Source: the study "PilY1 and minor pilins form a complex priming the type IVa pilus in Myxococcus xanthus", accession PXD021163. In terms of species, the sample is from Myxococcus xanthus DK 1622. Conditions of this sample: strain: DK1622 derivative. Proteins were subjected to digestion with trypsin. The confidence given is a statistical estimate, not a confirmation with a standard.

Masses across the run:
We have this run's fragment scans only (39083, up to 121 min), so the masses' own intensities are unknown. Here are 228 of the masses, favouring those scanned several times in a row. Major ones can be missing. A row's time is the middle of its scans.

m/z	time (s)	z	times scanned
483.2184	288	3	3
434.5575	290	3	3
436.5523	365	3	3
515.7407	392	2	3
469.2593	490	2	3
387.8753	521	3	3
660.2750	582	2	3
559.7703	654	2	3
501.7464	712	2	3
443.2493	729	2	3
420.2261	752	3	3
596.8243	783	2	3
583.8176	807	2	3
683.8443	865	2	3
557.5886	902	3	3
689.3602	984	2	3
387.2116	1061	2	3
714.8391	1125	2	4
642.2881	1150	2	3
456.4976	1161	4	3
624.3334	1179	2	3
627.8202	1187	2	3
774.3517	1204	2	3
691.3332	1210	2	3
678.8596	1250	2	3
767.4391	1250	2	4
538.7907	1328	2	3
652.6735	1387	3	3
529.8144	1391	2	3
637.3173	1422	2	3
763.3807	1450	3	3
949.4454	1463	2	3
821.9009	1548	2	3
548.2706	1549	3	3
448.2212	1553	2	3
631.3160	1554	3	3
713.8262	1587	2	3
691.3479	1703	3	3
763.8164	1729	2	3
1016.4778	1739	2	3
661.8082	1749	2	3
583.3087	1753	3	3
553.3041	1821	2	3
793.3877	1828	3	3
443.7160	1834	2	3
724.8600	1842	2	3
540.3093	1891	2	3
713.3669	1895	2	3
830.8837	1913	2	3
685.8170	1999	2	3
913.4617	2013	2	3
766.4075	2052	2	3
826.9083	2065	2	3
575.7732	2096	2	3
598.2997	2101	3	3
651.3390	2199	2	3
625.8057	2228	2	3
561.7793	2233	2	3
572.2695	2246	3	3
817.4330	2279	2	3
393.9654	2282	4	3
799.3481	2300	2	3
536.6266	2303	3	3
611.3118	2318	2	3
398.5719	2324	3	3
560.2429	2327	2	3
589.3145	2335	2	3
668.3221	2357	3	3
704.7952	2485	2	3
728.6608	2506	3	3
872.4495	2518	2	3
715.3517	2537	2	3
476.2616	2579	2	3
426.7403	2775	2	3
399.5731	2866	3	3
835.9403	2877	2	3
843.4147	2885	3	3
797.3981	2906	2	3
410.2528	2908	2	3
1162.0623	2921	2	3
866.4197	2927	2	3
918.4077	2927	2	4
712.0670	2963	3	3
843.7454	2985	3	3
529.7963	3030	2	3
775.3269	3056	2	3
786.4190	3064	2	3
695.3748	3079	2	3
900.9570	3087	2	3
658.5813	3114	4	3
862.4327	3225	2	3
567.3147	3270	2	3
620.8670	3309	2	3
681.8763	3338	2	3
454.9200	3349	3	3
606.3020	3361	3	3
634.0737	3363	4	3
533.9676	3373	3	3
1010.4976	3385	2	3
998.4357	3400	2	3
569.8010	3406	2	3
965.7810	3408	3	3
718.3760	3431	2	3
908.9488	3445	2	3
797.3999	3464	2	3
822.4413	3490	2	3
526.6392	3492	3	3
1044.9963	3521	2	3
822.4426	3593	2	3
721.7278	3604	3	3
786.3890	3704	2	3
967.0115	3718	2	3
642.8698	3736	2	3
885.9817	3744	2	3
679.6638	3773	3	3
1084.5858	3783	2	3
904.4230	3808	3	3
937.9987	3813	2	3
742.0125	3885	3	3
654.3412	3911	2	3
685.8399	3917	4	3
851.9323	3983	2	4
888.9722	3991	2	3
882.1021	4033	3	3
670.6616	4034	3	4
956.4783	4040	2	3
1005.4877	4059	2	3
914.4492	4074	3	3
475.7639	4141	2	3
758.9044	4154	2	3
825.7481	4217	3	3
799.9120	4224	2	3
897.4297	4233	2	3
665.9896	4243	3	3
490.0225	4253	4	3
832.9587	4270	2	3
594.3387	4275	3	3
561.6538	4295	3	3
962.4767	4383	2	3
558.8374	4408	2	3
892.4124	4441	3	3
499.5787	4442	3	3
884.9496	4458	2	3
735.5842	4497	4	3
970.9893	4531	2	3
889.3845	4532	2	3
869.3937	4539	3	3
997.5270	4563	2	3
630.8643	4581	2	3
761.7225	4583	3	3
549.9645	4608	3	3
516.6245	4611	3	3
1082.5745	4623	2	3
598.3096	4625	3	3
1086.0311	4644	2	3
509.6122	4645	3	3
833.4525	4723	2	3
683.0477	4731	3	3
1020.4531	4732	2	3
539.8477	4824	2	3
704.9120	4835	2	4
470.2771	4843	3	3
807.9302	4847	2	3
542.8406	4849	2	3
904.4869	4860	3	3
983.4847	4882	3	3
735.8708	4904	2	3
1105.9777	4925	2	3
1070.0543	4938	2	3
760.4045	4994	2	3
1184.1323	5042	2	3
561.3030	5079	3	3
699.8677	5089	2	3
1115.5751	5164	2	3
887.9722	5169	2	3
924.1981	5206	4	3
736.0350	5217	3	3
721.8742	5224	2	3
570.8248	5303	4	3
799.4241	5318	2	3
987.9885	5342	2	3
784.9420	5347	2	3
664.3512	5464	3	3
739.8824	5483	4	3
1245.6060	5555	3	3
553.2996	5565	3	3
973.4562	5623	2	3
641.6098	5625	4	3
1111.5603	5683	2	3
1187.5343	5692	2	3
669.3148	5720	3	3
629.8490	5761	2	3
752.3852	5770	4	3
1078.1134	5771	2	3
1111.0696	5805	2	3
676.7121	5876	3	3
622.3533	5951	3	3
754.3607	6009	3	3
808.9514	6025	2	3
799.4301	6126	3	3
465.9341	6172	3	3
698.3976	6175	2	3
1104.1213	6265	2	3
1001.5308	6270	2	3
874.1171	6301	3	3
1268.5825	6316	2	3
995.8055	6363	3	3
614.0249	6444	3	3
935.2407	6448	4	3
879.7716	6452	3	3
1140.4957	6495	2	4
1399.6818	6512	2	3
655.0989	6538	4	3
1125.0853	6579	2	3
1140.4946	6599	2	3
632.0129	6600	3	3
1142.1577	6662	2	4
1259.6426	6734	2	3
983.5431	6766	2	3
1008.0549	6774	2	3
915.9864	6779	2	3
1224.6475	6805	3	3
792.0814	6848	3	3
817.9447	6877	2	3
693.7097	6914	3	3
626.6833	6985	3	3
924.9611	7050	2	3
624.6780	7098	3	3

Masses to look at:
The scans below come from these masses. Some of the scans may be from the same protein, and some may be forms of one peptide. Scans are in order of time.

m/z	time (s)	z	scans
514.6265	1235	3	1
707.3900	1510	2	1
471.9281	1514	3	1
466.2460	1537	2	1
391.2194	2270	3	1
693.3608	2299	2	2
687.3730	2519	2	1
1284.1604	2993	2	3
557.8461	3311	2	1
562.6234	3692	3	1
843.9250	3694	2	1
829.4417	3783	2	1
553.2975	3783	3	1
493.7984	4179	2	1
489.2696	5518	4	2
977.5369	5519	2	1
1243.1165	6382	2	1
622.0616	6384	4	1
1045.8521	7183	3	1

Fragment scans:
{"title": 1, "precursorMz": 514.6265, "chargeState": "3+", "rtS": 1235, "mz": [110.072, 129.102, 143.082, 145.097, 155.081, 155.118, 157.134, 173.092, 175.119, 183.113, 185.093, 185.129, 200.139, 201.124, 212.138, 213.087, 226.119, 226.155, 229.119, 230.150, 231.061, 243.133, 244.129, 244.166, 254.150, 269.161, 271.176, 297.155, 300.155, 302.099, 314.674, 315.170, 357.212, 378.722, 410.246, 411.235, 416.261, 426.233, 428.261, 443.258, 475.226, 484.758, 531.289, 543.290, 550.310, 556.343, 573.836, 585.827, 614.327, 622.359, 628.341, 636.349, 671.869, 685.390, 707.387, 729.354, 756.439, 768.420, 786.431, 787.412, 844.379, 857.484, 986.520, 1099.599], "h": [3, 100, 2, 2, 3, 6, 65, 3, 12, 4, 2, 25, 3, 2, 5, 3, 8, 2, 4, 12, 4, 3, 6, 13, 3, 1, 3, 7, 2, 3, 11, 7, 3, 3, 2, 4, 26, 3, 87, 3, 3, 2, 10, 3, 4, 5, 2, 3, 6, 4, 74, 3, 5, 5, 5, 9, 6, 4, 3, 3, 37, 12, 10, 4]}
First choice: KAATALETKPDGLAR, secure
Protein: Uncharacterized protein (MXAN_4180, Q1D4R8)
Annotated peaks:
* 175.119 = y1
* 183.113 = b2-NH3
* 200.139 = b2
* 226.119 = int(AAT-H2O)
* 244.129 = int(AAT)
* 254.150 = b3-NH3
* 271.176 = b3
* 314.674 = y6++
* 357.212 = int(ATAL)
* 378.722 = y7++
* 416.261 = y4
* 426.233 = b5-NH3
* 443.258 = b5
* 484.758 = y9-H2O++
* 531.289 = y5
* 550.310 = y10++
* 556.343 = b6
* 585.827 = y11++
* 628.341 = y6
* 636.349 = y12++
* 671.869 = y13++
* 685.390 = b7
* 707.387 = y14++
* 756.439 = y7
* 768.420 = b8-H2O
* 786.431 = b8
* 857.484 = y8
* 986.520 = y9
* 1099.599 = y10

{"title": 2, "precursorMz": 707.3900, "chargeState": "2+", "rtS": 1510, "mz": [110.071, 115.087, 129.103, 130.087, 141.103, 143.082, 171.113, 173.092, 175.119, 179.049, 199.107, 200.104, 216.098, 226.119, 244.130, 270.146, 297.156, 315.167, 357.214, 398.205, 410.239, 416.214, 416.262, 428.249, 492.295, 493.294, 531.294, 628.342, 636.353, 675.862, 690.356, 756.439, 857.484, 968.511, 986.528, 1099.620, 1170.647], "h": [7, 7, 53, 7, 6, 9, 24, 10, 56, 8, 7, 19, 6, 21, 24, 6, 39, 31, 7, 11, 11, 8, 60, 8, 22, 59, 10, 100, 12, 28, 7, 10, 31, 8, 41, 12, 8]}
Relative to scan 1, this peptide measures about 128.09 Da lighter. The peaks in common include that scan's y4, y5, y6, y7, y8, y9, y10 and y12++. Moved by the same mass: scan 1's b3 to 143.082 (b2 here), b5 to 315.167 (b4 here), b6 to 428.249 (b5 here).
First choice: AATALETKPDGLAR, secure
Protein: Uncharacterized protein (MXAN_4180, Q1D4R8)
Annotated peaks:
* 115.087 = a2
* 143.082 = b2
* 171.113 = int(GL)
* 173.092 = int(AT)
* 175.119 = y1
* 226.119 = b3-H2O
* 244.130 = b3
* 297.156 = b4-H2O
* 315.167 = b4
* 357.214 = int(ATAL)
* 398.205 = int(KPDG)
* 410.239 = b5-H2O
* 416.262 = y4
* 428.249 = b5
* 531.294 = y5
* 628.342 = y6
* 636.353 = y12++
* 756.439 = y7
* 857.484 = y8
* 968.511 = y9-H2O
* 986.528 = y9
* 1099.620 = y10
* 1170.647 = y11

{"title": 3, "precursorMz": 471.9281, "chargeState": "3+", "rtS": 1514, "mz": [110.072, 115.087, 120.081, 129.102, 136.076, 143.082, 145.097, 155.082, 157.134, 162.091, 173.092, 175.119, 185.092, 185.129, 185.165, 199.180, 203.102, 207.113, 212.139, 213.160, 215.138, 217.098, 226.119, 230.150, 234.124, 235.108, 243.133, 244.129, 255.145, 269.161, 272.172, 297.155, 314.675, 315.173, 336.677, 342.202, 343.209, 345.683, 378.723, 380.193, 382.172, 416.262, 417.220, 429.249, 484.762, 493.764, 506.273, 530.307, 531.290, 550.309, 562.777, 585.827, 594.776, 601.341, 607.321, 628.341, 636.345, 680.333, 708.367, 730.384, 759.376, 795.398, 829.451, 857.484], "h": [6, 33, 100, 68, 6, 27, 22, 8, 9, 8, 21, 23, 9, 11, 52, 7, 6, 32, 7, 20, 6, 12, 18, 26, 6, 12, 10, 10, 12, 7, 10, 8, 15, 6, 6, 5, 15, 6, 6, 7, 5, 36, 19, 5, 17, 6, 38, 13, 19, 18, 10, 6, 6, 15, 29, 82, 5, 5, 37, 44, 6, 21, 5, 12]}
Same neutral mass as scan 2, at another charge and at about the same time. The peaks in common include scan 2's b2, b3, y1, y4, y5, y6 and y8.
First choice: AATALETKPDGLAR, secure
Protein: Uncharacterized protein (MXAN_4180, Q1D4R8)
Annotated peaks:
* 115.087 = a2
* 143.082 = b2
* 175.119 = y1
* 226.119 = b3-H2O
* 244.129 = b3
* 297.155 = b4-H2O
* 314.675 = y6++
* 378.723 = y7++
* 416.262 = y4
* 429.249 = y8++
* 484.762 = y9-H2O++
* 493.764 = y9++
* 531.290 = y5
* 550.309 = y10++
* 585.827 = y11++
* 628.341 = y6
* 857.484 = y8
Further peaks fit a co-eluting peptide: FSTTYAPR/2 at m/z 471.74, with b2 235.108, y2 272.172, y3 343.209, y4 506.273, y5 607.321, y6 708.367, y7 795.398

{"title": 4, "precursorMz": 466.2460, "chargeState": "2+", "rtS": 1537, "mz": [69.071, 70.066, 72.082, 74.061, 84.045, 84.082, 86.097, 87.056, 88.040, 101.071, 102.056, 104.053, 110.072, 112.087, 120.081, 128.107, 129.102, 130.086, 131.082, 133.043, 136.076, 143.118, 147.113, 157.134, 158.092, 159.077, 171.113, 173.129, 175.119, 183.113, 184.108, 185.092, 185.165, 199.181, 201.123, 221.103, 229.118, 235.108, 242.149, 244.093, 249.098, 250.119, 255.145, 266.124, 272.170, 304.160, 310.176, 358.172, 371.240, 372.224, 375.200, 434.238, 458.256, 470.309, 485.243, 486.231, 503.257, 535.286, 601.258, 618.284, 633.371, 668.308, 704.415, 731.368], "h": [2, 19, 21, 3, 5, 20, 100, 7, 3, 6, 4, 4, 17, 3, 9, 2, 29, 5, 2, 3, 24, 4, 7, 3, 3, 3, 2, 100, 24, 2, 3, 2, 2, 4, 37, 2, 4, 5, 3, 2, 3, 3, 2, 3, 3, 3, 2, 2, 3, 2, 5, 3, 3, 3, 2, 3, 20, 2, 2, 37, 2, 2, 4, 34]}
First choice: SLIDQAER, secure
Protein: Uncharacterized protein (MXAN_4180, Q1D4R8)
Annotated peaks:
* 84.045 = imm E-H2O
* 86.097 = imm L/I
* 88.040 = imm D
* 101.071 = imm Q
* 102.056 = imm E
* 112.087 = imm R-NH3
* 158.092 = y1-NH3
* 173.129 = a2
* 175.119 = y1
* 183.113 = b2-H2O
* 201.123 = b2
* 229.118 = int(ID)
* 244.093 = int(DQ)
* 304.160 = y2
* 358.172 = y3-NH3
* 375.200 = y3
* 485.243 = y4-H2O
* 486.231 = y4-NH3
* 503.257 = y4
* 601.258 = y5-NH3
* 618.284 = y5
* 731.368 = y6

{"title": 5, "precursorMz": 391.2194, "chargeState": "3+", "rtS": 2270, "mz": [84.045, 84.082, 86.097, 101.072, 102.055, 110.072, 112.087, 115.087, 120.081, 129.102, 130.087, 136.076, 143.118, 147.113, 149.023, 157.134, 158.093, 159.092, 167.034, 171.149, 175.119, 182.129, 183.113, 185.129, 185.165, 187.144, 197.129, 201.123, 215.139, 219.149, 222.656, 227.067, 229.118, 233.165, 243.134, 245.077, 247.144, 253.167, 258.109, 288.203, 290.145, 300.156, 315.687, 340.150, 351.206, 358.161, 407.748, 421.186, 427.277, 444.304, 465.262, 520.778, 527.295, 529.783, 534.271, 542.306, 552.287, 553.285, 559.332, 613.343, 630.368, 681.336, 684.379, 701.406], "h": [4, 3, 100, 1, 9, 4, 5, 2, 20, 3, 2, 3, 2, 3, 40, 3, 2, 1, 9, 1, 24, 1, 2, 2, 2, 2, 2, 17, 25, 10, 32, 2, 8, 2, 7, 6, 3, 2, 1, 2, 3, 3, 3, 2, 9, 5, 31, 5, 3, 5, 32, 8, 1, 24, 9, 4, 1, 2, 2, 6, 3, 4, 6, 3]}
First choice: LEDLAADIRR, secure
Protein: Uncharacterized protein (MXAN_4180, Q1D4R8)
Annotated peaks:
* 84.045 = imm E-H2O
* 86.097 = imm L/I
* 102.055 = imm E
* 112.087 = imm R-NH3
* 157.134 = int(LA-CO)
* 158.093 = y1-NH3
* 175.119 = y1
* 185.129 = int(LA)
* 201.123 = int(DL-CO)
* 215.139 = a2
* 222.656 = y3++
* 227.067 = int(ED-H2O)
* 229.118 = int(DL)
* 243.134 = b2
* 245.077 = int(ED)
* 258.109 = int(AAD)
* 300.156 = int(DLA)
* 315.687 = y5++
* 340.150 = b3-H2O
* 351.206 = y6++
* 358.161 = b3
* 407.748 = y7++
* 427.277 = y3-NH3
* 444.304 = y3
* 465.262 = y8++
* 520.778 = y9-H2O++
* 529.783 = y9++
* 542.306 = y4-NH3
* 559.332 = y4
* 613.343 = y5-NH3
* 630.368 = y5
* 684.379 = y6-NH3
* 701.406 = y6

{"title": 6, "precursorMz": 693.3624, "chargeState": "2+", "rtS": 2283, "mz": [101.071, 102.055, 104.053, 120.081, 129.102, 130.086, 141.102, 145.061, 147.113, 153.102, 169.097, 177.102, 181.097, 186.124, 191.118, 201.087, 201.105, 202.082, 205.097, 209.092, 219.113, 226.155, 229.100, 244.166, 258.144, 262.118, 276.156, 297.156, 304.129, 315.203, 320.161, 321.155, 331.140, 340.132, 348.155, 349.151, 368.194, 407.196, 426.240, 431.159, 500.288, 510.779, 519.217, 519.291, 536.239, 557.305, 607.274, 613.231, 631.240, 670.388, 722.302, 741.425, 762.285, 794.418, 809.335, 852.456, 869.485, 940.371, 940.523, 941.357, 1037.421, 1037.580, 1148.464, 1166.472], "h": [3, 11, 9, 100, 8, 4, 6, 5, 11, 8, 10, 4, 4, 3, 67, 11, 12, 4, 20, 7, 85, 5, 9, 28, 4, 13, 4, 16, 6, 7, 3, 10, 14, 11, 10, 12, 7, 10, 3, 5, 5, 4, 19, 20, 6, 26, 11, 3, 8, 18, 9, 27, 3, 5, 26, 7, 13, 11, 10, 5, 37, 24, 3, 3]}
First choice: FGGSPAQALGGQAPK, secure
Protein: Uncharacterized protein (MXAN_4180, Q1D4R8)
Annotated peaks:
* 101.071 = imm Q
* 120.081 = imm F
* 129.102 = y1-H2O
* 130.086 = y1-NH3
* 141.102 = int(PA-CO)
* 145.061 = int(GS)
* 147.113 = y1
* 169.097 = int(PA)
* 177.102 = a2
* 202.082 = int(GGS)
* 205.097 = b2
* 226.155 = y2-H2O
* 244.166 = y2
* 262.118 = b3
* 297.156 = int(PAQ)
* 315.203 = y3
* 321.155 = a4
* 331.140 = b4-H2O
* 349.151 = b4
* 368.194 = int(PAQA)
* 500.288 = y5
* 510.779 = y11-NH3++
* 519.291 = y11++
* 557.305 = y6
* 670.388 = y7
* 741.425 = y8
* 852.456 = y9-NH3
* 869.485 = y9
* 940.523 = y10
* 1037.580 = y11

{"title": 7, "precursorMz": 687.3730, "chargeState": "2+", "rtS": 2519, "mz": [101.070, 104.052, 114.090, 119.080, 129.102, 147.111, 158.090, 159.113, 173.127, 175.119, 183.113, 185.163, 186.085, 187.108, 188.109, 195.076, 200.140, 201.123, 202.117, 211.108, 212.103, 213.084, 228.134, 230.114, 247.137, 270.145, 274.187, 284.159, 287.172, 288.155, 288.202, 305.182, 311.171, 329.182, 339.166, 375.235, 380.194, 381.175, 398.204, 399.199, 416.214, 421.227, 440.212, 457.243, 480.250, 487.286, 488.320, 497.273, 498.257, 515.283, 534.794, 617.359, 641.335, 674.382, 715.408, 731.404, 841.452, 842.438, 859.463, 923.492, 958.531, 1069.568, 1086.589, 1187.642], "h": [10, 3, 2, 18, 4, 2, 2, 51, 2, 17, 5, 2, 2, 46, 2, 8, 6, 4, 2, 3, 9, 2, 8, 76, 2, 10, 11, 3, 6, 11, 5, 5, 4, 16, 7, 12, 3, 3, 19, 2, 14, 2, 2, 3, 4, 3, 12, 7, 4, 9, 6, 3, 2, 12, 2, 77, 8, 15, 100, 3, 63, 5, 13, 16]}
First choice: SVTQVQGGELSLR, secure
Protein: Uncharacterized protein (MXAN_4180, Q1D4R8)
Annotated peaks:
* 101.070 = imm Q
* 158.090 = y1-NH3
* 159.113 = a2
* 173.127 = int(VT-CO)
* 175.119 = y1
* 183.113 = int(VT-H2O)
* 186.085 = int(QG)
* 187.108 = b2
* 188.109 = b2 M+1
* 200.140 = int(QV-CO)
* 201.123 = int(VT)
* 202.117 = int(TQ-CO)
* 212.103 = int(TQ-H2O)
* 228.134 = int(QV)
* 230.114 = int(TQ)
* 270.145 = b3-H2O
* 288.155 = b3
* 288.202 = y2
* 329.182 = y6-NH3++
* 375.235 = y3
* 398.204 = b4-H2O
* 416.214 = b4
* 421.227 = y8-H2O++
* 457.243 = int(TQVQ)
* 487.286 = a5
* 488.320 = y4
* 497.273 = b5-H2O
* 498.257 = b5-NH3
* 515.283 = b5
* 534.794 = y10-H2O++
* 617.359 = y5
* 674.382 = y6
* 731.404 = y7
* 841.452 = y8-H2O
* 842.438 = y8-NH3
* 859.463 = y8
* 958.531 = y9
* 1069.568 = y10-NH3
* 1086.589 = y10
* 1187.642 = y11

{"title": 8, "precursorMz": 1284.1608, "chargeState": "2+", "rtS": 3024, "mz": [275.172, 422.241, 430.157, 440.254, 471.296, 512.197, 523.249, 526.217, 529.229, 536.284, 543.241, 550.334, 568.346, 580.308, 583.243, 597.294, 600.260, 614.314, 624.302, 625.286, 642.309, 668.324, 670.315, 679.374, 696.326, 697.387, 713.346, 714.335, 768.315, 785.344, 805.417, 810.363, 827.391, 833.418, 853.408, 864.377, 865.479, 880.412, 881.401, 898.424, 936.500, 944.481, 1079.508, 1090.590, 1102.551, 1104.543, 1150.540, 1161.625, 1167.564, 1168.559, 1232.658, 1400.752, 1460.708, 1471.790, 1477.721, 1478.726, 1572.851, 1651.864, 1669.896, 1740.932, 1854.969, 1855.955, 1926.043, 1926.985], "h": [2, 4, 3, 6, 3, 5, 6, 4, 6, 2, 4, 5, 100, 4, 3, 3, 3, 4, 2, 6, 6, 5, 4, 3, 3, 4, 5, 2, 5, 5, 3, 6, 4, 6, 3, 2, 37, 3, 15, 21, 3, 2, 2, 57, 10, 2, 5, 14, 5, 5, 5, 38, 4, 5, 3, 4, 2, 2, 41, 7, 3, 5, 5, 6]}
First choice: no reliable match

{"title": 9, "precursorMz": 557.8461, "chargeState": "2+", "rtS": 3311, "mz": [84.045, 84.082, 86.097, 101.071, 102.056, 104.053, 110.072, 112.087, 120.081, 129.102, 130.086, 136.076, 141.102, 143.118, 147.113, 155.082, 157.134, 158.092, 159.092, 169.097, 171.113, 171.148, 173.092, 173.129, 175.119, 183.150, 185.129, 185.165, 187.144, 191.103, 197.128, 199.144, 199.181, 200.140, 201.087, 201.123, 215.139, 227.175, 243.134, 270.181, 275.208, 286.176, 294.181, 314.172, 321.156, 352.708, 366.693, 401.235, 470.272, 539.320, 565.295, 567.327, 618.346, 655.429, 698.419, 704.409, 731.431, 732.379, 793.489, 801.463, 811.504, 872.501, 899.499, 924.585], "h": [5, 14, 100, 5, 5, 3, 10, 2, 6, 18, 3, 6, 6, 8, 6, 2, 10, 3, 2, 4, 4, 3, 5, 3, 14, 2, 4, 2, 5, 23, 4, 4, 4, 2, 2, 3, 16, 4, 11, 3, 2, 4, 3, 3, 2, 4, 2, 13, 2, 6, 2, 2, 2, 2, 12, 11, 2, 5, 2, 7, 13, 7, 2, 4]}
First choice: KALQGSIILTA, probable
Protein: Uncharacterized protein (MXAN_4180, Q1D4R8)
Annotated peaks:
* 84.045 = imm Q-NH3
* 84.082 = imm K-NH3
* 86.097 = imm L/I
* 101.071 = imm Q
* 173.092 = y2-H2O
* 191.103 = y2
* 200.140 = b2
* 286.176 = y3-H2O
* 567.327 = b6-H2O
* 698.419 = b7
* 793.489 = b8-H2O
* 811.504 = b8
* 924.585 = b9

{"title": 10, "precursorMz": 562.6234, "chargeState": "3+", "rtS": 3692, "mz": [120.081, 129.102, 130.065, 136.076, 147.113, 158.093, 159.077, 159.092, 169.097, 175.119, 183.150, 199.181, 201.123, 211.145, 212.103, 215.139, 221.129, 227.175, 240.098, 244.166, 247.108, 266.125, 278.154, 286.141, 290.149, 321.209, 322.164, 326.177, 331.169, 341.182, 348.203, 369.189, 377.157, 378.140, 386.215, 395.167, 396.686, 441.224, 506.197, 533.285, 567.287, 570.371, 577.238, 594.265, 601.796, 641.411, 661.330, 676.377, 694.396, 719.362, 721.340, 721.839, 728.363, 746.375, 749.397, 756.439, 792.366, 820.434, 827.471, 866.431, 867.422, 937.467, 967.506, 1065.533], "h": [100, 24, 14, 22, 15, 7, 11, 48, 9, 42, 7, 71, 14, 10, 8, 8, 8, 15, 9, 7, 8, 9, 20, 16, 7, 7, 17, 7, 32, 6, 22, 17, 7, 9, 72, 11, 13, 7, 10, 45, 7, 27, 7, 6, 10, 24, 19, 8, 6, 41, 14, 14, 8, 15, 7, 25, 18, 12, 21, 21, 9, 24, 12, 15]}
First choice: LIQEHQAFWFPNR, secure
Protein: Uncharacterized protein (MXAN_4180, Q1D4R8)
Annotated peaks:
* 120.081 = imm F
* 158.093 = y1-NH3
* 159.092 = imm W
* 175.119 = y1
* 199.181 = a2
* 212.103 = int(PN)
* 227.175 = b2
* 266.125 = int(HQ)
* 369.189 = y3-NH3
* 377.157 = int(QEH-H2O)
* 386.215 = y3
* 395.167 = int(QEH)
* 533.285 = y4
* 601.796 = y9++
* 719.362 = y5
* 721.340 = y11-H2O++
* 721.839 = y11-NH3++
* 749.397 = b6
* 820.434 = b7
* 866.431 = y6
* 937.467 = y7
* 967.506 = b8
* 1065.533 = y8

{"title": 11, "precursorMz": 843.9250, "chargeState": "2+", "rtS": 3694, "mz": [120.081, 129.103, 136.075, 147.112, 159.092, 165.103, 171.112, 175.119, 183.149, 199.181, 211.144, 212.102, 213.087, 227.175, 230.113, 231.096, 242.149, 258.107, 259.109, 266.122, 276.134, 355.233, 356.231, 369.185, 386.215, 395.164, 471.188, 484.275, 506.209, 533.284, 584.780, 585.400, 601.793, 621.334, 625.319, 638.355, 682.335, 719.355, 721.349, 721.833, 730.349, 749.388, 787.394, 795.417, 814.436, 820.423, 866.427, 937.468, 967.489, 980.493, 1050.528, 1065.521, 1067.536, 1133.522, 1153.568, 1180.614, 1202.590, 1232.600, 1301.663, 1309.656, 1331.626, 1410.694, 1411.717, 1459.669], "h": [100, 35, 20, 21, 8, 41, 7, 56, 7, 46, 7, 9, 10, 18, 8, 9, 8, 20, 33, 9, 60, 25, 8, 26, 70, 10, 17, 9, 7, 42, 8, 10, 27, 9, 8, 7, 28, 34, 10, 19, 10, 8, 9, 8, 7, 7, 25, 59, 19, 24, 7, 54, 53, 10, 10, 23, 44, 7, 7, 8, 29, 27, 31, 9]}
First choice: LIQEHQAFWFPNR picked at isotope +1, probable
Protein: Uncharacterized protein (MXAN_4180, Q1D4R8)
Annotated peaks:
* 120.081 = imm F
* 159.092 = imm W
* 175.119 = y1
* 199.181 = a2
* 212.102 = int(PN)
* 227.175 = b2
* 230.113 = int(QE-CO)
* 242.149 = int(IQ)
* 258.107 = int(QE)
* 266.122 = int(HQ)
* 355.233 = b3
* 369.185 = y3-NH3
* 386.215 = y3
* 395.164 = int(QEH)
* 484.275 = b4
* 533.284 = y4
* 601.793 = y9++
* 621.334 = b5
* 719.355 = y5
* 721.349 = y11-H2O++
* 721.833 = y11-NH3++
* 730.349 = y11++
* 749.388 = b6
* 820.423 = b7
* 866.427 = y6
* 937.468 = y7
* 967.489 = b8
* 1065.521 = y8
* 1153.568 = b9
* 1202.590 = y9
* 1331.626 = y10
* 1459.669 = y11

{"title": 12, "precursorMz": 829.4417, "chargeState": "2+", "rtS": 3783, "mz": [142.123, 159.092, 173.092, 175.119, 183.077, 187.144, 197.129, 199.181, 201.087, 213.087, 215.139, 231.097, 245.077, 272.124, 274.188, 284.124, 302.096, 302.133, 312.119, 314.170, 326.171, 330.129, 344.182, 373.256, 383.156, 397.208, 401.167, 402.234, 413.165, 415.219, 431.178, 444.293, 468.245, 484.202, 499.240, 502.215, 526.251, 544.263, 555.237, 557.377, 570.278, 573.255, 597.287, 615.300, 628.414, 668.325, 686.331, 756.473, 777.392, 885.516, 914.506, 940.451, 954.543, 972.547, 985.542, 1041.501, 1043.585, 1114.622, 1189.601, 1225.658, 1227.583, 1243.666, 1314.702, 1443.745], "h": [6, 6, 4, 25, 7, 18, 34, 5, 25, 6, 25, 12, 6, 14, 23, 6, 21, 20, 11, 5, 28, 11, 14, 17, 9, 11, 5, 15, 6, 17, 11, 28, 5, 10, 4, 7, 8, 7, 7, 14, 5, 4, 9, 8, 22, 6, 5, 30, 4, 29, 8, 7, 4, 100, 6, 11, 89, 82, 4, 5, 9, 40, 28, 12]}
First choice: LTEAEAASEQALAVVR, secure
Protein: Uncharacterized protein (MXAN_4180, Q1D4R8)
Annotated peaks:
* 173.092 = int(EA-CO)
* 175.119 = y1
* 183.077 = int(EA-H2O)
* 187.144 = a2
* 197.129 = b2-H2O
* 201.087 = int(EA)
* 213.087 = int(TE-H2O)
* 215.139 = b2
* 231.097 = int(TE)
* 272.124 = int(AEA)
* 274.188 = y2
* 284.124 = int(TEA-H2O)
* 302.133 = int(TEA)
* 312.119 = int(EAE-H2O)
* 326.171 = b3-H2O
* 330.129 = int(EAE)
* 344.182 = b3
* 373.256 = y3
* 397.208 = b4-H2O
* 401.167 = int(EAEA)
* 415.219 = b4
* 431.178 = int(TEAE)
* 444.293 = y4
* 526.251 = b5-H2O
* 544.263 = b5
* 557.377 = y5
* 597.287 = b6-H2O
* 615.300 = b6
* 628.414 = y6
* 668.325 = b7-H2O
* 686.331 = b7
* 756.473 = y7
* 885.516 = y8
* 954.543 = y9-H2O
* 972.547 = y9
* 1043.585 = y10
* 1114.622 = y11
* 1225.658 = y12-H2O
* 1243.666 = y12
* 1314.702 = y13
* 1443.745 = y14

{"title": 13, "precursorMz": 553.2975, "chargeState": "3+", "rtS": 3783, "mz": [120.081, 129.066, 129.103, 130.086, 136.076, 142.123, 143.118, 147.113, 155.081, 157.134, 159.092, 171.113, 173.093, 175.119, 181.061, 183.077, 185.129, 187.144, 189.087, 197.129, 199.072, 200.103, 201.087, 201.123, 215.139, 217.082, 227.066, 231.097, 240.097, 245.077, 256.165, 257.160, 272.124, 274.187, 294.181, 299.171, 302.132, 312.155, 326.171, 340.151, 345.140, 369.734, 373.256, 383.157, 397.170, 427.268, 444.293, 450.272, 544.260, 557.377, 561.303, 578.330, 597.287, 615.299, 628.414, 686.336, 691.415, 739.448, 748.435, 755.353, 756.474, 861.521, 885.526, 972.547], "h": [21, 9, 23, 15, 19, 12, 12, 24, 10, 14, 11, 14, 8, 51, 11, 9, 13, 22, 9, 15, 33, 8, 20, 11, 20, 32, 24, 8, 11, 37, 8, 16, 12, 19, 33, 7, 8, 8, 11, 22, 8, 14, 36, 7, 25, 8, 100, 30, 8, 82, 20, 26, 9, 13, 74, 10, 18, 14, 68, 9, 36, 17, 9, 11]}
The same neutral mass as scan 12, at another charge and at about the same time. Recurring here: that scan's y1, y2, y3, y4, y5, y6, y7 and y9.
First choice: LTEAEAASEQALAVVR, secure
Protein: Uncharacterized protein (MXAN_4180, Q1D4R8)
Annotated peaks:
* 143.118 = int(AV-CO)
* 157.134 = int(AL-CO)
* 171.113 = int(AV)
* 173.093 = int(EA-CO)
* 175.119 = y1
* 183.077 = int(EA-H2O)
* 185.129 = int(AL)
* 187.144 = a2
* 189.087 = int(SE-CO)
* 197.129 = b2-H2O
* 199.072 = int(SE-H2O)
* 200.103 = int(QA)
* 201.087 = int(EA)
* 215.139 = b2
* 217.082 = int(SE)
* 231.097 = int(TE)
* 256.165 = int(ALA)
* 257.160 = y2-NH3
* 272.124 = int(AEA)
* 274.187 = y2
* 326.171 = b3-H2O
* 345.140 = int(SEQ)
* 373.256 = y3
* 427.268 = y4-NH3
* 444.293 = y4
* 544.260 = b5
* 557.377 = y5
* 597.287 = b6-H2O
* 615.299 = b6
* 628.414 = y6
* 686.336 = b7
* 739.448 = y7-NH3
* 755.353 = b8-H2O
* 756.474 = y7
* 972.547 = y9

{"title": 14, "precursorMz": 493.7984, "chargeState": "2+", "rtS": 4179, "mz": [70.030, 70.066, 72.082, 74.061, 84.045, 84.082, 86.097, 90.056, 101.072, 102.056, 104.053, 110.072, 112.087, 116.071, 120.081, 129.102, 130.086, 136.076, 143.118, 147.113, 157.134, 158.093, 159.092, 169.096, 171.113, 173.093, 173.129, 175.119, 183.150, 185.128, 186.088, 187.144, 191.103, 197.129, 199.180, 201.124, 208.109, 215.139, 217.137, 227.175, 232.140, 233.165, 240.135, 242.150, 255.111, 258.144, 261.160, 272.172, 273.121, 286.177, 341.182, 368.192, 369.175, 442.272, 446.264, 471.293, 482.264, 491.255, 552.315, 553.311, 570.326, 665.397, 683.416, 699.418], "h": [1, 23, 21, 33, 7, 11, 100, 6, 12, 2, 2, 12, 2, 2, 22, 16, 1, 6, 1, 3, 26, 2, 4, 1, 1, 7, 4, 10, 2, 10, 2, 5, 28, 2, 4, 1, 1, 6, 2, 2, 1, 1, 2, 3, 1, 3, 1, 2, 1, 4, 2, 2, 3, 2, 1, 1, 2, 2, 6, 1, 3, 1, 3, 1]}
Compared with scan 9, the neutral mass is about 128.10 Da lighter. The peaks in common include scan 9's y2. Moved by the same mass: scan 9's b7 to 570.326 (b6 here), b8 to 683.416 (b7 here).
First choice: ALQGSIILTA, secure
Protein: Uncharacterized protein (MXAN_4180, Q1D4R8)
Annotated peaks:
* 74.061 = imm T
* 84.045 = imm Q-NH3
* 86.097 = imm L/I
* 90.056 = y1
* 101.072 = imm Q
* 157.134 = a2
* 158.093 = int(QG-CO)
* 173.093 = y2-H2O
* 173.129 = int(SI-CO)
* 185.128 = b2
* 186.088 = int(QG)
* 187.144 = int(LT-CO)
* 191.103 = y2
* 197.129 = int(LT-H2O)
* 199.180 = int(II-CO)
* 201.124 = int(SI)
* 215.139 = int(LT)
* 227.175 = int(II)
* 240.135 = int(GSI-H2O)
* 242.150 = int(LQ)
* 255.111 = int(QGS-H2O)
* 258.144 = int(GSI)
* 273.121 = int(QGS)
* 286.177 = y3-H2O
* 552.315 = b6-H2O
* 570.326 = b6
* 665.397 = b7-H2O
* 683.416 = b7

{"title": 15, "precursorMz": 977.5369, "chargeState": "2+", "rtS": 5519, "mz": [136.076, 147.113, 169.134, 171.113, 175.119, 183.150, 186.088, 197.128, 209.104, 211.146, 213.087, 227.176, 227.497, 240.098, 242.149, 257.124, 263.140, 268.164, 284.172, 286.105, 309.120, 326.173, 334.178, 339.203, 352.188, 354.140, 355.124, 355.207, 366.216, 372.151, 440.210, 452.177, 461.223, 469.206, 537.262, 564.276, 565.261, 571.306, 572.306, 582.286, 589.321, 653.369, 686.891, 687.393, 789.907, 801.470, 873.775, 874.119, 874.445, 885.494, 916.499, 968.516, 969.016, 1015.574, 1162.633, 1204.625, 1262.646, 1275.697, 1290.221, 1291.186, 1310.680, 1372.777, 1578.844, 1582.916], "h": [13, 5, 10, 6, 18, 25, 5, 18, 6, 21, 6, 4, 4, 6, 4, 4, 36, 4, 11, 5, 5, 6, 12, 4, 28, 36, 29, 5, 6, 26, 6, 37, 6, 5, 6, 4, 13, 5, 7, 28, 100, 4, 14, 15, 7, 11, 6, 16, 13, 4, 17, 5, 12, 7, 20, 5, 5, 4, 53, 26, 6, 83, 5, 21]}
First choice: QGADPLPLFVDLVPHAHK, probable
Protein: Uncharacterized protein (MXAN_4180, Q1D4R8)
Annotated peaks:
* 147.113 = y1
* 169.134 = int(VP-CO)
* 183.150 = int(PL-CO)
* 186.088 = b2
* 197.128 = int(VP)
* 209.104 = int(HA)
* 211.146 = int(PL)
* 213.087 = int(DP)
* 240.098 = b3-NH3
* 257.124 = b3
* 284.172 = y2
* 326.173 = int(DPL)
* 354.140 = b4-H2O
* 355.124 = b4-NH3
* 355.207 = y3
* 372.151 = b4
* 452.177 = b5-NH3
* 469.206 = b5
* 564.276 = b6-H2O
* 565.261 = b6-NH3
* 572.306 = int(PLFVD)
* 582.286 = b6
* 589.321 = y5
* 686.891 = y12++
* 687.393 = y12++ M+1
* 801.470 = y7
* 916.499 = y8
* 968.516 = precursor-H2O++
* 969.016 = precursor-NH3++
* 1015.574 = y9
* 1162.633 = y10
* 1275.697 = y11
* 1372.777 = y12
* 1582.916 = y14

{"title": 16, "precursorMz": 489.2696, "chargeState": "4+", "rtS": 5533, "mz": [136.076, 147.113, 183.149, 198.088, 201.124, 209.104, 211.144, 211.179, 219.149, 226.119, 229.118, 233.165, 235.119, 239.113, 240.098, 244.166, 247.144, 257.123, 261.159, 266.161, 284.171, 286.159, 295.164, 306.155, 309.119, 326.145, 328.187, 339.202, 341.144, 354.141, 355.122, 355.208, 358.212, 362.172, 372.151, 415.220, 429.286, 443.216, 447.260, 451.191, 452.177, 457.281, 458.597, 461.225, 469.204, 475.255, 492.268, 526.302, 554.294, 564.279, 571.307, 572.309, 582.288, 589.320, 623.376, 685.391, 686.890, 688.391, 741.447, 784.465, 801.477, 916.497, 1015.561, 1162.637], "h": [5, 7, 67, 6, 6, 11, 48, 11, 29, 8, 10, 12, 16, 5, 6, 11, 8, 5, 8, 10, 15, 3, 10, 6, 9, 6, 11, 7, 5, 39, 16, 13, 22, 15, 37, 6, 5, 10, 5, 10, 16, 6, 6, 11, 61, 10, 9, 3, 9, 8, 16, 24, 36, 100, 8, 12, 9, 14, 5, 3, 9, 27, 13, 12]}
The same neutral mass as scan 15, in a different charge state and at about the same time. Shared peaks include that scan's y2, y3, y5, y7, y8, y9, y10 and y12++.
First choice: QGADPLPLFVDLVPHAHK, secure
Protein: Uncharacterized protein (MXAN_4180, Q1D4R8)
Annotated peaks:
* 147.113 = y1
* 183.149 = int(PL-CO)
* 201.124 = int(DL-CO)
* 209.104 = int(HA)
* 211.144 = int(PL)
* 219.149 = int(FV-CO)
* 229.118 = int(DL)
* 233.165 = int(LF-CO)
* 235.119 = int(PH)
* 239.113 = b3-H2O
* 240.098 = b3-NH3
* 247.144 = int(FV)
* 257.123 = b3
* 261.159 = int(LF)
* 266.161 = y2-H2O
* 284.171 = y2
* 295.164 = y5++
* 306.155 = int(PHA)
* 328.187 = int(VDL)
* 341.144 = int(GADP)
* 354.141 = b4-H2O
* 355.122 = b4-NH3
* 355.208 = y3
* 358.212 = int(PLF)
* 362.172 = int(FVD)
* 372.151 = b4
* 443.216 = int(PHAH)
* 451.191 = b5-H2O
* 452.177 = b5-NH3
* 457.281 = int(PLFV)
* 469.204 = b5
* 475.255 = int(LFVD)
* 492.268 = y4
* 554.294 = a6
* 564.279 = b6-H2O
* 572.309 = int(PLFVD)
* 582.288 = b6
* 589.320 = y5
* 685.391 = int(PLFVDL)
* 686.890 = y12++
* 688.391 = y6
* 801.477 = y7
* 916.497 = y8
* 1015.561 = y9
* 1162.637 = y10

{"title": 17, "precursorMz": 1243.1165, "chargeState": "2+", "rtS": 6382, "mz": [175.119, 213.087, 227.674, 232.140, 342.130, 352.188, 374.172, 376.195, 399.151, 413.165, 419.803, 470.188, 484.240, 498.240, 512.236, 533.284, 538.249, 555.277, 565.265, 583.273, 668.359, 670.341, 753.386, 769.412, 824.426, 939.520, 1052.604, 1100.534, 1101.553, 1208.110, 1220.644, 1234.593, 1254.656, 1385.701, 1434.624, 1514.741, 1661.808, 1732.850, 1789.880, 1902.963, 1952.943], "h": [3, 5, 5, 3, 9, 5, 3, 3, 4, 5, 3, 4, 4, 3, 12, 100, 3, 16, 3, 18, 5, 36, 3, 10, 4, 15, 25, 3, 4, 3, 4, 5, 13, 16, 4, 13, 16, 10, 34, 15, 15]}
First choice: APDEGLLGAFEMSDIGLVHPGFGR, secure
Protein: Uncharacterized protein (MXAN_4180, Q1D4R8)
Annotated peaks:
* 175.119 = y1
* 213.087 = int(PD)
* 232.140 = y2
* 342.130 = int(PDE)
* 399.151 = int(PDEG)
* 413.165 = b4
* 470.188 = b5
* 512.236 = int(PDEGL)
* 533.284 = y5
* 555.277 = a6
* 565.265 = b6-H2O
* 583.273 = b6
* 670.341 = y6
* 753.386 = b8
* 769.412 = y7
* 939.520 = y9
* 1052.604 = y10
* 1100.534 = b11
* 1101.553 = y21++
* 1234.593 = precursor-NH3++
* 1254.656 = y12
* 1385.701 = y13
* 1514.741 = y14
* 1661.808 = y15
* 1732.850 = y16
* 1789.880 = y17
* 1902.963 = y18
* 1952.943 = b19

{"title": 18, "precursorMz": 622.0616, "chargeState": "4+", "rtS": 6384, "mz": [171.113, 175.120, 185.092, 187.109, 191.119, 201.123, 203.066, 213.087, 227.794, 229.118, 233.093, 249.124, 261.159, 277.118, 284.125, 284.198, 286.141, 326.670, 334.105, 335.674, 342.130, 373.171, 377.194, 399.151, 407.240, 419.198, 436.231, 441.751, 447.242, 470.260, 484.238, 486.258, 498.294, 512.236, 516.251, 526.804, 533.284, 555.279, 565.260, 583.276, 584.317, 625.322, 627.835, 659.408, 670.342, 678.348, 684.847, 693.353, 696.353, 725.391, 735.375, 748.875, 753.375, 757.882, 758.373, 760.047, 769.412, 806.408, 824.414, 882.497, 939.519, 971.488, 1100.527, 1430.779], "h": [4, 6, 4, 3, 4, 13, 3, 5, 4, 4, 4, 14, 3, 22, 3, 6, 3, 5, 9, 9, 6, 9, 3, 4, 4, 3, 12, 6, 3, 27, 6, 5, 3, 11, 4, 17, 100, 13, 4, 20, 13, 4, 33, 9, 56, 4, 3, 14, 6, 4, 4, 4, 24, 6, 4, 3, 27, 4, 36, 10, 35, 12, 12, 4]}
Same neutral mass as scan 17, at another charge and at about the same time. Shared peaks include that scan's b6, b8, b11, y1, y5, y6, y7 and y9.
First choice: APDEGLLGAFEMSDIGLVHPGFGR, secure
Protein: Uncharacterized protein (MXAN_4180, Q1D4R8)
Annotated peaks:
* 171.113 = int(GL)
* 175.120 = y1
* 185.092 = int(PD-CO)
* 201.123 = int(DI-CO)
* 203.066 = int(SD)
* 213.087 = int(PD)
* 229.118 = int(DI)
* 249.124 = int(FE-CO)
* 277.118 = int(FE)
* 284.125 = b3
* 284.198 = int(GLL)
* 286.141 = int(DIG)
* 334.105 = int(MSD)
* 335.674 = y6++
* 342.130 = int(PDE)
* 373.171 = int(SDIG)
* 399.151 = int(PDEG)
* 407.240 = int(GLVH)
* 436.231 = y4
* 441.751 = y8++
* 470.260 = y9++
* 512.236 = int(PDEGL)
* 516.251 = y5-NH3
* 526.804 = y10++
* 533.284 = y5
* 555.279 = a6
* 565.260 = b6-H2O
* 583.276 = b6
* 584.317 = y11++
* 625.322 = int(PDEGLL)
* 627.835 = y12++
* 670.342 = y6
* 678.348 = b7-H2O
* 684.847 = y13-NH3++
* 693.353 = y13++
* 696.353 = b7
* 735.375 = b8-H2O
* 748.875 = y14-H2O++
* 753.375 = b8
* 757.882 = y14++
* 769.412 = y7
* 806.408 = b9-H2O
* 824.414 = b9
* 882.497 = y8
* 939.519 = y9
* 971.488 = b10
* 1100.527 = b11

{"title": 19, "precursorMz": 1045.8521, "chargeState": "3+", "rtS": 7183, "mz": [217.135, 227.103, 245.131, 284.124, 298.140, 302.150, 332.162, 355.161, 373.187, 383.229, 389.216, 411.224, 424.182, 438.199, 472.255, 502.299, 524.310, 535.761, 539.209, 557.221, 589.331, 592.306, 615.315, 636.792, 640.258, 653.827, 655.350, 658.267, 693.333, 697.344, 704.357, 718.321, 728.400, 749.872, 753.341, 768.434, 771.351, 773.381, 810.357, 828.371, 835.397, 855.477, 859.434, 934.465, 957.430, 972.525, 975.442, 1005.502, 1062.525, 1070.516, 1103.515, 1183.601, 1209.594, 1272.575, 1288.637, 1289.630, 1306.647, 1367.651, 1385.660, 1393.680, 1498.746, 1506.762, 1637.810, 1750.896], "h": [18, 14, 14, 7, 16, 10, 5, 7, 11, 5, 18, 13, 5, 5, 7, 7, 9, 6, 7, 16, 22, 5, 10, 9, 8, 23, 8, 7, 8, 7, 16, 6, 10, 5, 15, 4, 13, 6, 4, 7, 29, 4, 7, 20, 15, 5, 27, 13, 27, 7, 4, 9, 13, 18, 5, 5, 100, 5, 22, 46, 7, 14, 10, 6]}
First choice: DSPEGATLGFPEAIIMLSPFGAVMDSLGQGK, secure
Protein: Uncharacterized protein (MXAN_4180, Q1D4R8)
Annotated peaks:
* 217.135 = int(FP-CO)
* 227.103 = int(PE)
* 245.131 = int(FP)
* 284.124 = int(PEG)
* 298.140 = int(PEA)
* 302.150 = int(GFP)
* 332.162 = int(MLS)
* 355.161 = int(PEGA)
* 373.187 = int(PFGA)
* 389.216 = y4
* 411.224 = int(PEAI)
* 472.255 = int(PFGAV)
* 502.299 = y5
* 524.310 = int(PEAII)
* 539.209 = b6-H2O
* 557.221 = b6
* 589.331 = y6
* 640.258 = b7-H2O
* 653.827 = y13++
* 655.350 = int(PEAIIM)
* 658.267 = b7
* 697.344 = y14++
* 704.357 = y7
* 753.341 = b8-H2O
* 771.351 = b8
* 810.357 = b9-H2O
* 828.371 = b9
* 835.397 = y8
* 934.465 = y9
* 957.430 = b10-H2O
* 975.442 = b10
* 1005.502 = y10
* 1062.525 = y11
* 1209.594 = y12
* 1272.575 = b13
* 1288.637 = y13-H2O
* 1289.630 = y13-NH3
* 1306.647 = y13
* 1367.651 = b14-H2O
* 1385.660 = b14
* 1393.680 = y14
* 1498.746 = b15
* 1506.762 = y15
* 1637.810 = y16
* 1750.896 = y17

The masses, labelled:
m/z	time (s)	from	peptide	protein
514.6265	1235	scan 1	KAATALETKPDGLAR	Uncharacterized protein (Q1D4R8)
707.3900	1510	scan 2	AATALETKPDGLAR	Uncharacterized protein (Q1D4R8)
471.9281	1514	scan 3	AATALETKPDGLAR	Uncharacterized protein (Q1D4R8)
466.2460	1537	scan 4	SLIDQAER	Uncharacterized protein (Q1D4R8)
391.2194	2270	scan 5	LEDLAADIRR	Uncharacterized protein (Q1D4R8)
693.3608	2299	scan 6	FGGSPAQALGGQAPK	Uncharacterized protein (Q1D4R8)
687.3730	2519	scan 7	SVTQVQGGELSLR	Uncharacterized protein (Q1D4R8)
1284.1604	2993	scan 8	unknown	-
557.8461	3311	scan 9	KALQGSIILTA	Uncharacterized protein (Q1D4R8)
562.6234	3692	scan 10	LIQEHQAFWFPNR	Uncharacterized protein (Q1D4R8)
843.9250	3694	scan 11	LIQEHQAFWFPNR picked at isotope +1	Uncharacterized protein (Q1D4R8)
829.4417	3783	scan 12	LTEAEAASEQALAVVR	Uncharacterized protein (Q1D4R8)
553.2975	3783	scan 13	LTEAEAASEQALAVVR	Uncharacterized protein (Q1D4R8)
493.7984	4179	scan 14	ALQGSIILTA	Uncharacterized protein (Q1D4R8)
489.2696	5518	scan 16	QGADPLPLFVDLVPHAHK	Uncharacterized protein (Q1D4R8)
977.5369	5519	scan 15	QGADPLPLFVDLVPHAHK	Uncharacterized protein (Q1D4R8)
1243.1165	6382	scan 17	APDEGLLGAFEMSDIGLVHPGFGR	Uncharacterized protein (Q1D4R8)
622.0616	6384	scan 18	APDEGLLGAFEMSDIGLVHPGFGR	Uncharacterized protein (Q1D4R8)
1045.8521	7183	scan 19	DSPEGATLGFPEAIIMLSPFGAVMDSLGQGK	Uncharacterized protein (Q1D4R8)

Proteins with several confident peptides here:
- Scans 1, 2, 3, 4, 5, 6, 7, 9, 10, 11, 12, 13, 14, 15, 16, 17, 18 and 19: 13 peptides of Uncharacterized protein (MXAN_4180, Q1D4R8). These scans cover residues 131-174, 178-187, 194-208, 232-246, 283-290, 345-386, 454-466 and 468-494 of its 494 residues.